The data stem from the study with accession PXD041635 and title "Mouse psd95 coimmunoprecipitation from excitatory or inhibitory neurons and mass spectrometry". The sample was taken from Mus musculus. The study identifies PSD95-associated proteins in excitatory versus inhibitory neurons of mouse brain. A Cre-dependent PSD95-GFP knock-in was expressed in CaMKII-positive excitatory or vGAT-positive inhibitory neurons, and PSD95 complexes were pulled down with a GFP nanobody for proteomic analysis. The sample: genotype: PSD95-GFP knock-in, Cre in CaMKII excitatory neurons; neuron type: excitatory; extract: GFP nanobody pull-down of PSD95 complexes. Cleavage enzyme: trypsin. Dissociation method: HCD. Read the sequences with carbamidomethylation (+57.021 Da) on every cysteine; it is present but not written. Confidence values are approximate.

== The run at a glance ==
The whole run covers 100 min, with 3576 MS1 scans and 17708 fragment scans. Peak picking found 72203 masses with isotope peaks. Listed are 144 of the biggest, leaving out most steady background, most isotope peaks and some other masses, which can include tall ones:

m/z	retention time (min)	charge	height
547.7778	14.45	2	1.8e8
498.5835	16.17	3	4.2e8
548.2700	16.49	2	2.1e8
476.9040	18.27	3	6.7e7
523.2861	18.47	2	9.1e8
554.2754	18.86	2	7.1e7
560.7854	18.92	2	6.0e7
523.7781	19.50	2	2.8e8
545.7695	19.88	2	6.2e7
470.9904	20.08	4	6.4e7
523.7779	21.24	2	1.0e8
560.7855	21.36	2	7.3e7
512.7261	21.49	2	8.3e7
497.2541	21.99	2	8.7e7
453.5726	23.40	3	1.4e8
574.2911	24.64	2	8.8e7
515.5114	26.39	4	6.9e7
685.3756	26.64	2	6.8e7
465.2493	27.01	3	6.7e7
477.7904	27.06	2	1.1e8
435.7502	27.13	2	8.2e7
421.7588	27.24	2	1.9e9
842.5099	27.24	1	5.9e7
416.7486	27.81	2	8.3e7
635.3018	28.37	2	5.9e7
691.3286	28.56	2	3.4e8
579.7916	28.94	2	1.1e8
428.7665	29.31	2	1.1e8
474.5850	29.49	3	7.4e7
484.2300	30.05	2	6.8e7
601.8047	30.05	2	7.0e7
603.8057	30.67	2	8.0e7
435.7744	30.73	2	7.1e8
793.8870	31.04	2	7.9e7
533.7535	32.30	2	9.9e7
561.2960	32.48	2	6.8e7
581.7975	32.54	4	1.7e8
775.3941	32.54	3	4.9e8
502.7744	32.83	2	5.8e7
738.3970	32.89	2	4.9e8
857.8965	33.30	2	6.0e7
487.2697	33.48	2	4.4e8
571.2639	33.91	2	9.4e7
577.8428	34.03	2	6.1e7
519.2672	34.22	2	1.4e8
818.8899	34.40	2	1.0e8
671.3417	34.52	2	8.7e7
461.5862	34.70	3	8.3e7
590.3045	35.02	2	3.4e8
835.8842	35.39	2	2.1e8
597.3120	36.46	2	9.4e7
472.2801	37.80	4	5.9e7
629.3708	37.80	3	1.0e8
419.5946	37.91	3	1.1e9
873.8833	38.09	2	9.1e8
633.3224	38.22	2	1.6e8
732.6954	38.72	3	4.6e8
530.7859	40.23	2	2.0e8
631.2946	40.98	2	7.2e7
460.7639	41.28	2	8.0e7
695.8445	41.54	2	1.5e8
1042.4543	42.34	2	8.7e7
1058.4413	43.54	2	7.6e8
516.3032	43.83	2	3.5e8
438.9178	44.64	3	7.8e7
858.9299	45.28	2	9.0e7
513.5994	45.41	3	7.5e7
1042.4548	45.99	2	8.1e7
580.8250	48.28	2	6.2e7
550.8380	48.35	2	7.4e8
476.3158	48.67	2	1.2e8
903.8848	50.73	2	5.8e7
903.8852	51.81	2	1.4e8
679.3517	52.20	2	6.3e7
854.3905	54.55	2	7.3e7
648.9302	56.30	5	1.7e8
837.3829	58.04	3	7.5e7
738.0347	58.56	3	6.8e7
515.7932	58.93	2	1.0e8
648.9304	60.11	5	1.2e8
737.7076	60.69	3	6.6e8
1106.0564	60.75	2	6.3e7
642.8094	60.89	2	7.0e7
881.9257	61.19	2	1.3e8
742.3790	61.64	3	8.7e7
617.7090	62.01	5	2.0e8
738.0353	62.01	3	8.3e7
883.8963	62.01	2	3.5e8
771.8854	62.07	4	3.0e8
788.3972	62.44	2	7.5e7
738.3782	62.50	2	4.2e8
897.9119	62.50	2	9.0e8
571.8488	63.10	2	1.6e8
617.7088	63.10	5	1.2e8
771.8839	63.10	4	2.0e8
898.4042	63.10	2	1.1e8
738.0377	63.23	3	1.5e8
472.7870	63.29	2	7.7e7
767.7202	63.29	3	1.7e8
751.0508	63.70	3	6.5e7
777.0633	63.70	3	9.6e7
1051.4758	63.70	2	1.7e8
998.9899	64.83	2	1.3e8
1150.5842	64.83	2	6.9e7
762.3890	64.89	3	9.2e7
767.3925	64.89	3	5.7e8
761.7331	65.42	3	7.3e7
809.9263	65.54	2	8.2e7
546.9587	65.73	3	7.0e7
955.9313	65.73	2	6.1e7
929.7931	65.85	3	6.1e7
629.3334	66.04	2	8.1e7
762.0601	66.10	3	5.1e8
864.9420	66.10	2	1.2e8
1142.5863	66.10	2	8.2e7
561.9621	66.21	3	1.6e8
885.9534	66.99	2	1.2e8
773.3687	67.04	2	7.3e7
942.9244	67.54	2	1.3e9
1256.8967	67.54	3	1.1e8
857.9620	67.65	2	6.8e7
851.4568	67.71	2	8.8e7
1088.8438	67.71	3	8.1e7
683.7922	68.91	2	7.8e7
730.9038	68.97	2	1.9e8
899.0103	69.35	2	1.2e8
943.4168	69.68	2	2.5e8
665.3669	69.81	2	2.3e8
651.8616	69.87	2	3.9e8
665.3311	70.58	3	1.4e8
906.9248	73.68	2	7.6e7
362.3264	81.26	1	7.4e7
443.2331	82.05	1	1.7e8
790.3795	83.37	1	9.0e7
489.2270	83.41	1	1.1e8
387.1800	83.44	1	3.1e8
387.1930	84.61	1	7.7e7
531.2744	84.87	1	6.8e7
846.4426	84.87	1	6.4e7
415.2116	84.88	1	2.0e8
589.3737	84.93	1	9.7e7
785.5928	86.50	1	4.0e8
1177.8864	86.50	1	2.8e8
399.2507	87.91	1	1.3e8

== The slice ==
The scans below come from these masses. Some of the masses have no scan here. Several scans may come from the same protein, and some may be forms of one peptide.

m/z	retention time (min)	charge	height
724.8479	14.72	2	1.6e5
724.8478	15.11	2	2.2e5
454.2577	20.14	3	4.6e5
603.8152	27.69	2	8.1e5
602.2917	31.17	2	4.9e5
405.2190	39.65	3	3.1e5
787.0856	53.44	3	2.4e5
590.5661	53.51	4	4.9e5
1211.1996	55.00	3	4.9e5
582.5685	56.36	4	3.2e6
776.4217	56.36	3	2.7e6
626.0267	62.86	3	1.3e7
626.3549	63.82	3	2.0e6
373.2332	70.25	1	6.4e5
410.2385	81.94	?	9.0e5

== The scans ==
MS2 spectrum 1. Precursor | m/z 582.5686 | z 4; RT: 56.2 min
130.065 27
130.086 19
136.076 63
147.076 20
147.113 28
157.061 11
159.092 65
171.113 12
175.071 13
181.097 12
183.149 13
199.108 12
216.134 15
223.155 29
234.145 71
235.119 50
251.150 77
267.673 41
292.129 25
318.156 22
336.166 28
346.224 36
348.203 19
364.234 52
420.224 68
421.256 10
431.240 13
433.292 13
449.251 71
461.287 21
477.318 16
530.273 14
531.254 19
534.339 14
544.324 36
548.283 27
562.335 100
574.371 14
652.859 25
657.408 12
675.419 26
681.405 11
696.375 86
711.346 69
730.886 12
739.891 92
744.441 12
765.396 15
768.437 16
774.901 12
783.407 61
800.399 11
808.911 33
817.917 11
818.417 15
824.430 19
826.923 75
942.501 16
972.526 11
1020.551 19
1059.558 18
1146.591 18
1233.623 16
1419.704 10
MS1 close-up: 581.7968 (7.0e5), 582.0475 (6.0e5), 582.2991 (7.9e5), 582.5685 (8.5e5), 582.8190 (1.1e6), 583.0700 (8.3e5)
Leading candidate: TPHLILSSSSQRPVIYQWSK
Reliability: 99%
Ions assigned:
- 562.335: b(5)
- 739.891: y(12)^2+
- 696.375: y(11)^2+
- 251.150: HL internal
- 826.923: y(14)^2+
- 449.251: b(4)
- 234.145: y(2)
- 711.346: y(5)
- 420.224: y(3)
- 159.092: W immonium
- 136.076: Y immonium
- 783.407: y(13)^2+
- 364.234: HLI internal
- 235.119: PH internal
- 544.324: b(5)-H2O
- 223.155: HL-CO internal
- 147.113: y(1)
- 336.166: b(3)
- 548.283: y(4)
- 675.419: b(6)
- 652.859: y(10)^2+
- 292.129: YQ internal
- 318.156: b(3)-H2O
- 461.287: PHLI internal
- 147.076: SS-CO internal
- 1020.551: y(8)
- 531.254: y(4)-NH3
- 824.430: y(6)
- 348.203: PHL internal
- 130.086: y(1)-NH3
- 477.318: HLIL internal
- 216.134: y(2)-H2O
- 818.417: y(14)-NH3^2+
- 534.339: a(5)
- 530.273: y(4)-H2O
- 574.371: PHLIL internal
- 431.240: b(4)-H2O
- 175.071: SS internal
- 657.408: b(6)-H2O
- 774.901: y(13)-NH3^2+
- 199.108: b(2)
- 181.097: b(2)-H2O
- 744.441: b(7)-H2O
- 730.886: y(12)-H2O^2+
- 171.113: a(2)
- 817.917: y(14)-H2O^2+
- 157.061: SS-H2O internal
- 421.256: a(4)

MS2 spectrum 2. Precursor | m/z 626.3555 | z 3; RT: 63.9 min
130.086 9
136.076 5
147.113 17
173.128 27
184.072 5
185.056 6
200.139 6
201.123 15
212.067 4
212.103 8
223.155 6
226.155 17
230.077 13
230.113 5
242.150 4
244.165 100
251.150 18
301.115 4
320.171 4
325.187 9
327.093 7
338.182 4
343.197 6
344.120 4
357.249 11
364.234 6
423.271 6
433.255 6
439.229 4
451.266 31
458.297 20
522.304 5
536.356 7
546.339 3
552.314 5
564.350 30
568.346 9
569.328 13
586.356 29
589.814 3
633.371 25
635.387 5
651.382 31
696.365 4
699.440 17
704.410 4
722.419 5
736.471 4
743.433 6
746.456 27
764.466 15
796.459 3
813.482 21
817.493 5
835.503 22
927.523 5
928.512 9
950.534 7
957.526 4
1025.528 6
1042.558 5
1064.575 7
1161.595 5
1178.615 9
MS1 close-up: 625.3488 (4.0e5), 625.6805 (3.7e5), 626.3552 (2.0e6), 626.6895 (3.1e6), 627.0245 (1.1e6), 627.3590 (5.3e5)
Leading candidate: SLIHLSLAN[Deamidated]NNLQTLPK
Reliability: 75%
Close rivals: SLIHLSLANN[Deamidated]NLQTLPK (20%)
Ions assigned for the first candidate:
- 244.165: y(2)
- 651.382: b(6)
- 451.266: b(4)
- 564.350: b(5)
- 586.356: y(5)
- 746.456: b(7)-H2O
- 173.128: a(2)
- 633.371: b(6)-H2O
- 835.503: b(8)
- 813.482: y(7)
- 458.297: y(4)
- 251.150: IH internal
- 147.113: y(1)
- 699.440: y(6)
- 226.155: y(2)-H2O
- 201.123: b(2)
- 764.466: b(7)
- 230.077: N[Deamidated]N internal
- 569.328: y(5)-NH3
- 357.249: y(3)
- 1178.615: b(11)
- 130.086: y(1)-NH3
- 325.187: LQT-H2O internal
- 568.346: y(5)-H2O
- 212.103: QT-H2O internal
- 1064.575: b(10)
- 950.534: b(9)
- 536.356: a(5)
- 343.197: LQT internal
- 364.234: LIH internal
- 423.271: a(4)
- 433.255: b(4)-H2O
- 223.155: IH-CO internal
- 1025.528: y(9)-NH3
- 1042.558: y(9)
- 230.113: QT internal
- 1161.595: b(11)-NH3
- 817.493: b(8)-H2O
- 927.523: y(8)
- 338.182: HLS internal
- 344.120: N[Deamidated]NN internal
- 301.115: AN[Deamidated]N internal
- 242.150: LQ internal
- 736.471: a(7)
- 320.171: HLS-H2O internal
- 589.814: b(11)^2+
- 796.459: y(7)-NH3
- 546.339: b(5)-H2O

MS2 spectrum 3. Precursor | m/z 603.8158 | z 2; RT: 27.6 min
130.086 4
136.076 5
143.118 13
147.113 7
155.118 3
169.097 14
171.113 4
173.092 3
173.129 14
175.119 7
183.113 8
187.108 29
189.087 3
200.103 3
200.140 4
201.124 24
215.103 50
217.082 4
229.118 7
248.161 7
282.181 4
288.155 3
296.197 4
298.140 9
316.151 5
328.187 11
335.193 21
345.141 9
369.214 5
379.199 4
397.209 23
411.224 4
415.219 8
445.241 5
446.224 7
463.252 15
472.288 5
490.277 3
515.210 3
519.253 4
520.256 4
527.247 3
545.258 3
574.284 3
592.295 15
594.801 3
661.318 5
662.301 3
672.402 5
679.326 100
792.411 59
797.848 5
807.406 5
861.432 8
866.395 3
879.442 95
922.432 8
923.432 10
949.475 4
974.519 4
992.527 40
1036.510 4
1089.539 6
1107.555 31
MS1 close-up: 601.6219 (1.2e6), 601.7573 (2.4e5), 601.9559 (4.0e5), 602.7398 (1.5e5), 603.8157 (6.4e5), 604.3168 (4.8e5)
Leading candidate: VDLSISEQSTK
Reliability: 99%
Ions assigned:
- 679.326: y(6)
- 879.442: y(8)
- 792.411: y(7)
- 215.103: b(2)
- 992.527: y(9)
- 1107.555: y(10)
- 187.108: a(2)
- 201.124: LS internal
- 397.209: b(4)-H2O
- 335.193: y(3)
- 592.295: y(5)
- 463.252: y(4)
- 173.129: LS-CO internal
- 328.187: b(3)
- 298.140: DLS-H2O internal
- 345.141: SEQ internal
- 415.219: b(4)
- 861.432: y(8)-H2O
- 183.113: LS-H2O internal
- 446.224: y(4)-NH3
- 248.161: y(2)
- 147.113: y(1)
- 229.118: DL internal
- 1089.539: y(10)-H2O
- 445.241: y(4)-H2O
- 316.151: DLS internal
- 661.318: y(6)-H2O
- 974.519: y(9)-H2O
- 130.086: y(1)-NH3
- 217.082: SE internal
- 288.155: SIS internal
- 574.284: y(5)-H2O
- 189.087: ST internal
- 662.301: y(6)-NH3

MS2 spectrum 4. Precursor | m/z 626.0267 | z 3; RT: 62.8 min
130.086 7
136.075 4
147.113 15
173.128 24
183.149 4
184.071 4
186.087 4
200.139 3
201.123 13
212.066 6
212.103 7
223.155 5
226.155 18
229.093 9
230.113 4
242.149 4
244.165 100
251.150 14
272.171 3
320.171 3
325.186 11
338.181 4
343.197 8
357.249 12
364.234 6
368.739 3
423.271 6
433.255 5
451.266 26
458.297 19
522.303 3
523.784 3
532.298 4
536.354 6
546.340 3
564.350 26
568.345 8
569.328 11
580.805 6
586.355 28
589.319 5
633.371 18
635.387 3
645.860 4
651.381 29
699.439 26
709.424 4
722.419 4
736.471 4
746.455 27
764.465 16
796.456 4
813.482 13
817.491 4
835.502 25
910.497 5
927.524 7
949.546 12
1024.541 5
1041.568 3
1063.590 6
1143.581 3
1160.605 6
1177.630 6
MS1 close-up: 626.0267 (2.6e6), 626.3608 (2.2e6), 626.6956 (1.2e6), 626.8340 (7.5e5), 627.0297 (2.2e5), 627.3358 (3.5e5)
Leading candidate: SLIHLSLANNNLQTLPK
Reliability: 98%
Ions assigned:
- 244.165: y(2)
- 651.381: b(6)
- 586.355: y(5)
- 746.455: b(7)-H2O
- 699.439: y(6)
- 564.350: b(5)
- 451.266: b(4)
- 835.502: b(8)
- 173.128: a(2)
- 458.297: y(4)
- 633.371: b(6)-H2O
- 226.155: y(2)-H2O
- 764.465: b(7)
- 147.113: y(1)
- 251.150: IH internal
- 813.482: y(7)
- 201.123: b(2)
- 949.546: b(9)
- 357.249: y(3)
- 569.328: y(5)-NH3
- 325.186: LQT-H2O internal
- 229.093: NN internal
- 568.345: y(5)-H2O
- 343.197: LQT internal
- 212.103: QT-H2O internal
- 130.086: y(1)-NH3
- 927.524: y(8)
- 1160.605: b(11)-NH3
- 423.271: a(4)
- 536.354: a(5)
- 364.234: LIH internal
- 1063.590: b(10)
- 1177.630: b(11)
- 580.805: b(11)-NH3^2+
- 433.255: b(4)-H2O
- 1024.541: y(9)-NH3
- 589.319: b(11)^2+
- 910.497: y(8)-NH3
- 223.155: IH-CO internal
- 532.298: b(10)^2+
- 230.113: QT internal
- 817.491: b(8)-H2O
- 796.456: y(7)-NH3
- 736.471: a(7)
- 242.149: LQ internal
- 186.087: AN internal
- 645.860: b(12)^2+
- 338.181: HLS internal
- 1041.568: y(9)
- 546.340: b(5)-H2O
- 523.784: b(10)-NH3^2+
- 320.171: HLS-H2O internal

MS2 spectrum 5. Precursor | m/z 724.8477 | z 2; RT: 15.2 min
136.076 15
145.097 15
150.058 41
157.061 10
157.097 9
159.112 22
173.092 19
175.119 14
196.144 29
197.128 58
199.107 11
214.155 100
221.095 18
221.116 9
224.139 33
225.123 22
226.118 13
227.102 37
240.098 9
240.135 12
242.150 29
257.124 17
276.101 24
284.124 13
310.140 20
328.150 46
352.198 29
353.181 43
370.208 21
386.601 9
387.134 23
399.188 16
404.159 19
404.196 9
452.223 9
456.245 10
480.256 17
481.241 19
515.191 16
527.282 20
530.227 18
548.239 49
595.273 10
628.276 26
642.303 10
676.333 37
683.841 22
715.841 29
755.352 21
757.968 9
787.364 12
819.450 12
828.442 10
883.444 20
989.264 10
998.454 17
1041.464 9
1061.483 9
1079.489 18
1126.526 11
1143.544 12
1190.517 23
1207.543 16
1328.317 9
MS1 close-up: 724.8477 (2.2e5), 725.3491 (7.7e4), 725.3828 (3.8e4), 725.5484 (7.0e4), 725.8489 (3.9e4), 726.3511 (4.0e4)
Leading candidate: QIQQM[Oxidation]QKPETAM
Reliability: 99%
Ions assigned:
- 214.155: a(2)
- 548.239: y(5)
- 328.150: PET internal
- 353.181: b(3)-NH3
- 150.058: y(1)
- 227.102: PE internal
- 676.333: y(6)
- 224.139: b(2)-H2O
- 352.198: b(3)-H2O
- 242.150: b(2)
- 715.841: precursor-H2O^2+
- 628.276: b(5)-NH3
- 276.101: QM[Oxidation] internal
- 1190.517: y(10)-NH3
- 225.123: b(2)-NH3
- 370.208: b(3)
- 755.352: b(6)-H2O
- 310.140: PET-H2O internal
- 883.444: b(7)-H2O
- 173.092: TA internal
- 404.159: QQM[Oxidation] internal
- 481.241: b(4)-NH3
- 530.227: y(5)-H2O
- 1079.489: y(9)
- 221.095: y(2)
- 480.256: b(4)-H2O
- 257.124: QQ internal
- 1207.543: y(10)
- 399.188: PETA internal
- 145.097: TA-CO internal
- 787.364: y(7)-NH3
- 1143.544: y(10)-CH4SO
- 199.107: PE-CO internal
- 595.273: y(10)-H2O^2+
- 456.245: KPET internal
- 404.196: M[Oxidation]QK internal
- 1061.483: y(9)-H2O

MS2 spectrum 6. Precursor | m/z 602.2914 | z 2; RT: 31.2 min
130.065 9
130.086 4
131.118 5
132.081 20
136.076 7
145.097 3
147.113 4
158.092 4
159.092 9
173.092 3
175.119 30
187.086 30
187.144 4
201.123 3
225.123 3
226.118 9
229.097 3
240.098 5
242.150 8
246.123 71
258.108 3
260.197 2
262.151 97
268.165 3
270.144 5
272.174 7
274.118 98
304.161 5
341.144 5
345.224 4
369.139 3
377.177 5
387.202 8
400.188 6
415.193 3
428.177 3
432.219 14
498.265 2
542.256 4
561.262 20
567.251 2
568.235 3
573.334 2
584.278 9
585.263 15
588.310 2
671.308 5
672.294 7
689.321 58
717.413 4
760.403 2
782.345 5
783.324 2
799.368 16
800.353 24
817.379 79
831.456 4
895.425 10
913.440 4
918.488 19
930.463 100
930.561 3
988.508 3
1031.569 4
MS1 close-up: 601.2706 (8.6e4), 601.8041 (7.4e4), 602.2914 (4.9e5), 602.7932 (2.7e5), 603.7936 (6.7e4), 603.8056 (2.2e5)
Leading candidate: SWLQQEQER
Reliability: 99%
Ions assigned:
- 930.463: y(7)
- 274.118: b(2)
- 817.379: y(6)
- 246.123: a(2)
- 689.321: y(5)
- 175.119: y(1)
- 800.353: y(6)-NH3
- 561.262: y(4)
- 799.368: y(6)-H2O
- 432.219: y(3)
- 159.092: W immonium
- 242.150: LQ internal
- 387.202: b(3)
- 672.294: y(5)-NH3
- 400.188: y(6)-H2O^2+
- 240.098: QE-H2O internal
- 671.308: y(5)-H2O
- 304.161: y(2)
- 158.092: y(1)-NH3
- 913.440: y(7)-NH3
- 258.108: QE internal
- 415.193: y(3)-NH3

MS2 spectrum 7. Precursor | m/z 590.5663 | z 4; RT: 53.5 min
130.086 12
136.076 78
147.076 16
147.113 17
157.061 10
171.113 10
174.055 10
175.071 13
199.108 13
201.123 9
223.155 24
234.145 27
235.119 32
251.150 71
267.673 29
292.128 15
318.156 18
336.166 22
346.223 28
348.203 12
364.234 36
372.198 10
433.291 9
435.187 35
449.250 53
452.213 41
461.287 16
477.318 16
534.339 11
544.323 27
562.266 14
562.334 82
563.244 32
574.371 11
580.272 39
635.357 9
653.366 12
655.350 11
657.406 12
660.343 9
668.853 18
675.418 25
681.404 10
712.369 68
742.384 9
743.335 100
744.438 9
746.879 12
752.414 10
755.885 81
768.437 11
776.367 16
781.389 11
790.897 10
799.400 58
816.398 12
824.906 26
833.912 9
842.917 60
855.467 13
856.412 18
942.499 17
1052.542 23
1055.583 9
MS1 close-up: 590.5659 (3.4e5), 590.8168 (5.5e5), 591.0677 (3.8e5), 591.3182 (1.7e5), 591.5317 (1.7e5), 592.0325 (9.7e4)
Against scan 1, this peptide measures about 31.99 Da heavier. Shared peaks include that scan's b(2), b(3), b(4), b(5), b(6), y(1) and y(2). Shifted by that mass: scan 1's y(3) to 452.213, y(4) to 580.272, y(5) to 743.335, y(6) to 856.412, y(8) to 1052.542.
Leading candidate: TPHLILSSSSQRPVIYQW[Dioxidation]SK
Reliability: 90%
Ions assigned:
- 743.335: y(5)
- 562.334: b(5)
- 755.885: y(12)^2+
- 136.076: Y immonium
- 251.150: HL internal
- 712.369: y(11)^2+
- 842.917: y(14)^2+
- 799.400: y(13)^2+
- 449.250: b(4)
- 452.213: y(3)
- 580.272: y(4)
- 364.234: HLI internal
- 435.187: y(3)-NH3
- 235.119: PH internal
- 563.244: y(4)-NH3
- 234.145: y(2)
- 544.323: b(5)-H2O
- 675.418: b(6)
- 223.155: HL-CO internal
- 1052.542: y(8)
- 336.166: b(3)
- 668.853: y(10)^2+
- 856.412: y(6)
- 318.156: b(3)-H2O
- 147.113: y(1)
- 461.287: PHLI internal
- 147.076: SS-CO internal
- 477.318: HLIL internal
- 292.128: YQ internal
- 562.266: y(4)-H2O
- 199.108: b(2)
- 175.071: SS internal
- 130.086: y(1)-NH3
- 348.203: PHL internal
- 657.406: b(6)-H2O
- 746.879: y(12)-H2O^2+
- 534.339: a(5)
- 574.371: PHLIL internal
- 752.414: b(14)^2+
- 372.198: SQR internal
- 157.061: SS-H2O internal
- 171.113: a(2)
- 744.438: b(7)-H2O
- 660.343: y(10)-NH3^2+
- 201.123: LS internal
- 833.912: y(14)-H2O^2+

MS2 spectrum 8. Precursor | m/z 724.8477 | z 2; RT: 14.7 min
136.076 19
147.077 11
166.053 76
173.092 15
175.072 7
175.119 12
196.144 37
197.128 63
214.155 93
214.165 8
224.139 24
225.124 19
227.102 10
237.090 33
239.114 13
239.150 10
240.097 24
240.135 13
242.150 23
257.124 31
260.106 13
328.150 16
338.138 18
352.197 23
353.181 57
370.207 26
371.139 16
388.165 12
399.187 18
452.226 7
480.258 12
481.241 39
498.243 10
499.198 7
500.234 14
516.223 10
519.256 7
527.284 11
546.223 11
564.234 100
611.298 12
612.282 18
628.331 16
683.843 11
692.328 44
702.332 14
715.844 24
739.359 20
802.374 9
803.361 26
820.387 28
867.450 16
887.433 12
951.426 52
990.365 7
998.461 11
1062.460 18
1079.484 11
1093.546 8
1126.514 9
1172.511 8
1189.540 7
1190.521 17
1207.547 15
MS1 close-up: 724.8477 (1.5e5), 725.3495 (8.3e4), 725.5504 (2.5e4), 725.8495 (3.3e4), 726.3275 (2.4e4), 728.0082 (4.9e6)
The same precursor as scan 5 and at about the same time. A modification may sit on another residue here, which would move the fragments between the two sites. The peaks in common include that scan's b(2), b(3), y(9) and y(10).
Leading candidate: QIQQMQKPETAM[Oxidation]
Reliability: 99%
Ions assigned:
- 564.234: y(5)
- 214.155: a(2)
- 166.053: y(1)
- 353.181: b(3)-NH3
- 951.426: y(8)
- 692.328: y(6)
- 481.241: b(4)-NH3
- 237.090: y(2)
- 257.124: QQ internal
- 820.387: y(7)
- 370.207: b(3)
- 803.361: y(7)-NH3
- 715.844: precursor-H2O^2+
- 224.139: b(2)-H2O
- 242.150: b(2)
- 352.197: b(3)-H2O
- 739.359: b(6)-H2O
- 225.124: b(2)-NH3
- 338.138: y(3)
- 399.187: PETA internal
- 612.282: b(5)-NH3
- 1062.460: y(9)-NH3
- 1190.521: y(10)-NH3
- 867.450: b(7)-H2O
- 328.150: PET internal
- 628.331: y(6)-CH4SO
- 173.092: y(2)-CH4SO
- 1207.547: y(10)
- 500.234: y(5)-CH4SO
- 260.106: QM internal
- 887.433: y(8)-CH4SO
- 388.165: QQM internal
- 611.298: b(5)-H2O
- 480.258: b(4)-H2O
- 546.223: y(5)-H2O
- 1079.484: y(9)
- 227.102: PE internal
- 516.223: QQMQ internal
- 802.374: y(7)-H2O
- 1093.546: b(9)-H2O
- 1189.540: y(10)-H2O

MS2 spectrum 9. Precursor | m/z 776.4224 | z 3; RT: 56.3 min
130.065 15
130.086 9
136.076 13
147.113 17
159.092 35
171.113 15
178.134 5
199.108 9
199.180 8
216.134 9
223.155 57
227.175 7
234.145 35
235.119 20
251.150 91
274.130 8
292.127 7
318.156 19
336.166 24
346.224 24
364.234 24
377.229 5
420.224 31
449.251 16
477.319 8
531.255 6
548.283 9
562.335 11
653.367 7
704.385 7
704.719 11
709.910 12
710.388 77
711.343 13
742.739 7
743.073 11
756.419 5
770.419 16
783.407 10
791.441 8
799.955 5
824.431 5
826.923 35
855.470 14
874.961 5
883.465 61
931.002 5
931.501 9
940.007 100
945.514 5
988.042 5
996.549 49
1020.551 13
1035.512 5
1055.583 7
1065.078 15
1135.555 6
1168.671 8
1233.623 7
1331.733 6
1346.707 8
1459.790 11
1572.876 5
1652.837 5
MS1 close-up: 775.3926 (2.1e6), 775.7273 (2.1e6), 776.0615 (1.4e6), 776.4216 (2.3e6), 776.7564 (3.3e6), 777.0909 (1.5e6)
The same neutral mass as scan 1, in a different charge state and at about the same time. The peaks in common include scan 1's y(2), y(3), y(4), y(5), y(6), y(8), y(13)^2+ and y(14)^2+.
Leading candidate: TPHLILSSSSQRPVIYQWSK
Reliability: 99%
Ions assigned:
- 940.007: y(16)^2+
- 251.150: HL internal
- 710.388: y(18)^3+
- 883.465: y(15)^2+
- 223.155: HL-CO internal
- 996.549: y(17)^2+
- 234.145: y(2)
- 159.092: W immonium
- 826.923: y(14)^2+
- 420.224: y(3)
- 336.166: b(3)
- 364.234: HLI internal
- 235.119: PH internal
- 318.156: b(3)-H2O
- 147.113: y(1)
- 770.419: precursor-H2O^3+
- 449.251: b(4)
- 1065.078: y(18)^2+
- 171.113: a(2)
- 711.343: y(5)
- 1020.551: y(8)
- 136.076: Y immonium
- 562.335: b(5)
- 743.073: y(19)^3+ isotope
- 783.407: y(13)^2+
- 130.086: y(1)-NH3
- 931.501: y(16)-NH3^2+
- 548.283: y(4)
- 216.134: y(2)-H2O
- 199.108: b(2)
- 199.180: LI-CO internal
- 477.319: HLIL internal
- 292.127: YQ internal
- 227.175: LI internal
- 742.739: y(19)^3+
- 531.255: y(4)-NH3
- 945.514: b(17)-H2O^2+
- 931.002: y(16)-H2O^2+
- 824.431: y(6)
- 1652.837: y(14)
- 799.955: b(15)-H2O^2+
- 988.042: y(17)-NH3^2+

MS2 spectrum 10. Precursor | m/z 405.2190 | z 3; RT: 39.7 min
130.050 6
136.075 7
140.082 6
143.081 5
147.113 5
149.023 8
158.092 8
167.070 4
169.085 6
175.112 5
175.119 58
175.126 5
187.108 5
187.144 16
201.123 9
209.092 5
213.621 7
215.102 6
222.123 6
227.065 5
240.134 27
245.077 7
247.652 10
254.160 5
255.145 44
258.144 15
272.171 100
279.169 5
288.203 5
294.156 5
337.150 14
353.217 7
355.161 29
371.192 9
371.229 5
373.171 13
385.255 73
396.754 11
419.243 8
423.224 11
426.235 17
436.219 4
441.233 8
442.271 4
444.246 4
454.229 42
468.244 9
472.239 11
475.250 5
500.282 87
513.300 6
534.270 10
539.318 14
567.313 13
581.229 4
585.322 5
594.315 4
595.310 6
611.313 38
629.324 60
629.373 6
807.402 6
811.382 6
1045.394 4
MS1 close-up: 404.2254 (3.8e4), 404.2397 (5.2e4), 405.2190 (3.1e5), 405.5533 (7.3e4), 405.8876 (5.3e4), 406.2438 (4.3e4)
Leading candidate: EKDVLEDIPR
Reliability: 99%
Ions assigned:
- 272.171: y(2)
- 500.282: y(4)
- 385.255: y(3)
- 629.324: y(5)
- 175.119: y(1)
- 255.145: y(2)-NH3
- 454.229: b(4)-H2O
- 611.313: y(5)-H2O
- 355.161: b(3)-H2O
- 240.134: b(2)-H2O
- 258.144: b(2)
- 373.171: b(3)
- 567.313: b(5)-H2O
- 472.239: b(4)
- 158.092: y(1)-NH3
- 245.077: ED internal
- 215.102: DV internal
- 811.382: b(7)-H2O
- 227.065: ED-H2O internal
- 187.108: DV-CO internal
- 585.322: b(5)
- 254.160: y(2)-H2O
- 444.246: a(4)

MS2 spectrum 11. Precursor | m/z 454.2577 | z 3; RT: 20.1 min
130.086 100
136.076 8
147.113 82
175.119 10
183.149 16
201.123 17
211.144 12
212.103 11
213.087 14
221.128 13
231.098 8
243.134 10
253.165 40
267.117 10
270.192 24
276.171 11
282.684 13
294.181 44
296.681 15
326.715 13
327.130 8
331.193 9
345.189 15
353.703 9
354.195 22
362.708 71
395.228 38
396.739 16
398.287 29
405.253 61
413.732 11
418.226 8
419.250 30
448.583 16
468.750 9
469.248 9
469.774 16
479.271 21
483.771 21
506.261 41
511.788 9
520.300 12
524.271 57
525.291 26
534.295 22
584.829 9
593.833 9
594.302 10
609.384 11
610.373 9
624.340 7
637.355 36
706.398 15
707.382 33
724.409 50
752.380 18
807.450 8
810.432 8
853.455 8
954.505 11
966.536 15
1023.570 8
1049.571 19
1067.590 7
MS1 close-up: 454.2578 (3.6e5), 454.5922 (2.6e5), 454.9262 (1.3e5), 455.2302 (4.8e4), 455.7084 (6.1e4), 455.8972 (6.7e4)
Leading candidate: IRKPNDIETFK
Reliability: 99%
Ions assigned:
- 130.086: y(1)-NH3
- 147.113: y(1)
- 362.708: b(6)^2+
- 524.271: y(4)
- 724.409: b(6)
- 294.181: y(2)
- 506.261: y(4)-H2O
- 253.165: b(2)-NH3
- 395.228: y(3)
- 637.355: y(5)
- 707.382: b(6)-NH3
- 419.250: b(7)^2+
- 398.287: b(3)
- 525.291: b(9)-H2O^2+
- 270.192: b(2)
- 354.195: b(6)-NH3^2+
- 534.295: b(9)^2+
- 483.771: b(8)^2+
- 1049.571: b(9)-H2O
- 752.380: y(6)
- 448.583: precursor-NH3^3+
- 706.398: b(6)-H2O
- 296.681: b(5)-NH3^2+
- 966.536: b(8)
- 213.087: ET-H2O internal
- 276.171: y(2)-H2O
- 609.384: b(5)
- 212.103: PN internal
- 243.134: IE internal
- 353.703: b(6)-H2O^2+
- 231.098: ET internal
- 327.130: PND internal
- 1067.590: b(9)
- 624.340: y(10)^2+

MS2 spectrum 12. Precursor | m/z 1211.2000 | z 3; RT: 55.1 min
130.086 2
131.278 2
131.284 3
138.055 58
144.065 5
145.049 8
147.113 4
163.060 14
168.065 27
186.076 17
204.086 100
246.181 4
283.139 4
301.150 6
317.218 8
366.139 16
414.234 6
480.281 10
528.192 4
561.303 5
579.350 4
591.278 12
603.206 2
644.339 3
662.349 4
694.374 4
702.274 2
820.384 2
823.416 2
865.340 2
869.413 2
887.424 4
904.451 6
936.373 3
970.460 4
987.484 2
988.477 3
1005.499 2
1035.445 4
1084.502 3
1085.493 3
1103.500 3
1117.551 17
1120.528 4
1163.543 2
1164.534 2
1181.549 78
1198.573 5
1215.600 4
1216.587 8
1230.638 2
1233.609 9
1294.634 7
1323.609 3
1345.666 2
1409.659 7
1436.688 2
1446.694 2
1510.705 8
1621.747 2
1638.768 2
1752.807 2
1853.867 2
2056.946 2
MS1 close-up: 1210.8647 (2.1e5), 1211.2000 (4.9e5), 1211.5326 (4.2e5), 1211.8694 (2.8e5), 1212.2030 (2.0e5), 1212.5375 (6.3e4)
Leading candidate: unknown

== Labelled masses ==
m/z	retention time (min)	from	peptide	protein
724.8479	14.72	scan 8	QIQQMQKPETAM[Oxidation]	Fam81a
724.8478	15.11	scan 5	QIQQM[Oxidation]QKPETAM	Fam81a
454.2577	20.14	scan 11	IRKPNDIETFK	Lgi1
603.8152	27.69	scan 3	VDLSISEQSTK	Fam81a
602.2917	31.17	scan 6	SWLQQEQER	Fam81a
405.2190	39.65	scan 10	EKDVLEDIPR	Map2
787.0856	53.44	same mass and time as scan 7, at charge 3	TPHLILSSSSQRPVIYQW[Dioxidation]SK	Lgi1
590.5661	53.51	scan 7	TPHLILSSSSQRPVIYQW[Dioxidation]SK	Lgi1
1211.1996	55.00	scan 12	unknown	-
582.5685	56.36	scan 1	TPHLILSSSSQRPVIYQWSK	Lgi1
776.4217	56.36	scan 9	TPHLILSSSSQRPVIYQWSK	Lgi1
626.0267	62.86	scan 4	SLIHLSLANNNLQTLPK	Lgi1
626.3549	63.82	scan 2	SLIHLSLAN[Deamidated]NNLQTLPK (site uncertain)	Lgi1
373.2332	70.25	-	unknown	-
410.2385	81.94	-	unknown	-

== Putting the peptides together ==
- Scans 1, 2, 4, 7, 9 and 11: 3 peptides of Leucine-rich glioma-inactivated protein 1 (Lgi1, Q9JIA1). These scans cover residues 140-156, 329-339 and 396-415 of its 557 residues.
- Scans 3, 5, 6 and 8: 3 peptides of Protein FAM81A (Fam81a, Q3UXZ6). These scans cover residues 186-196, 231-239 and 353-364 of its 364 residues.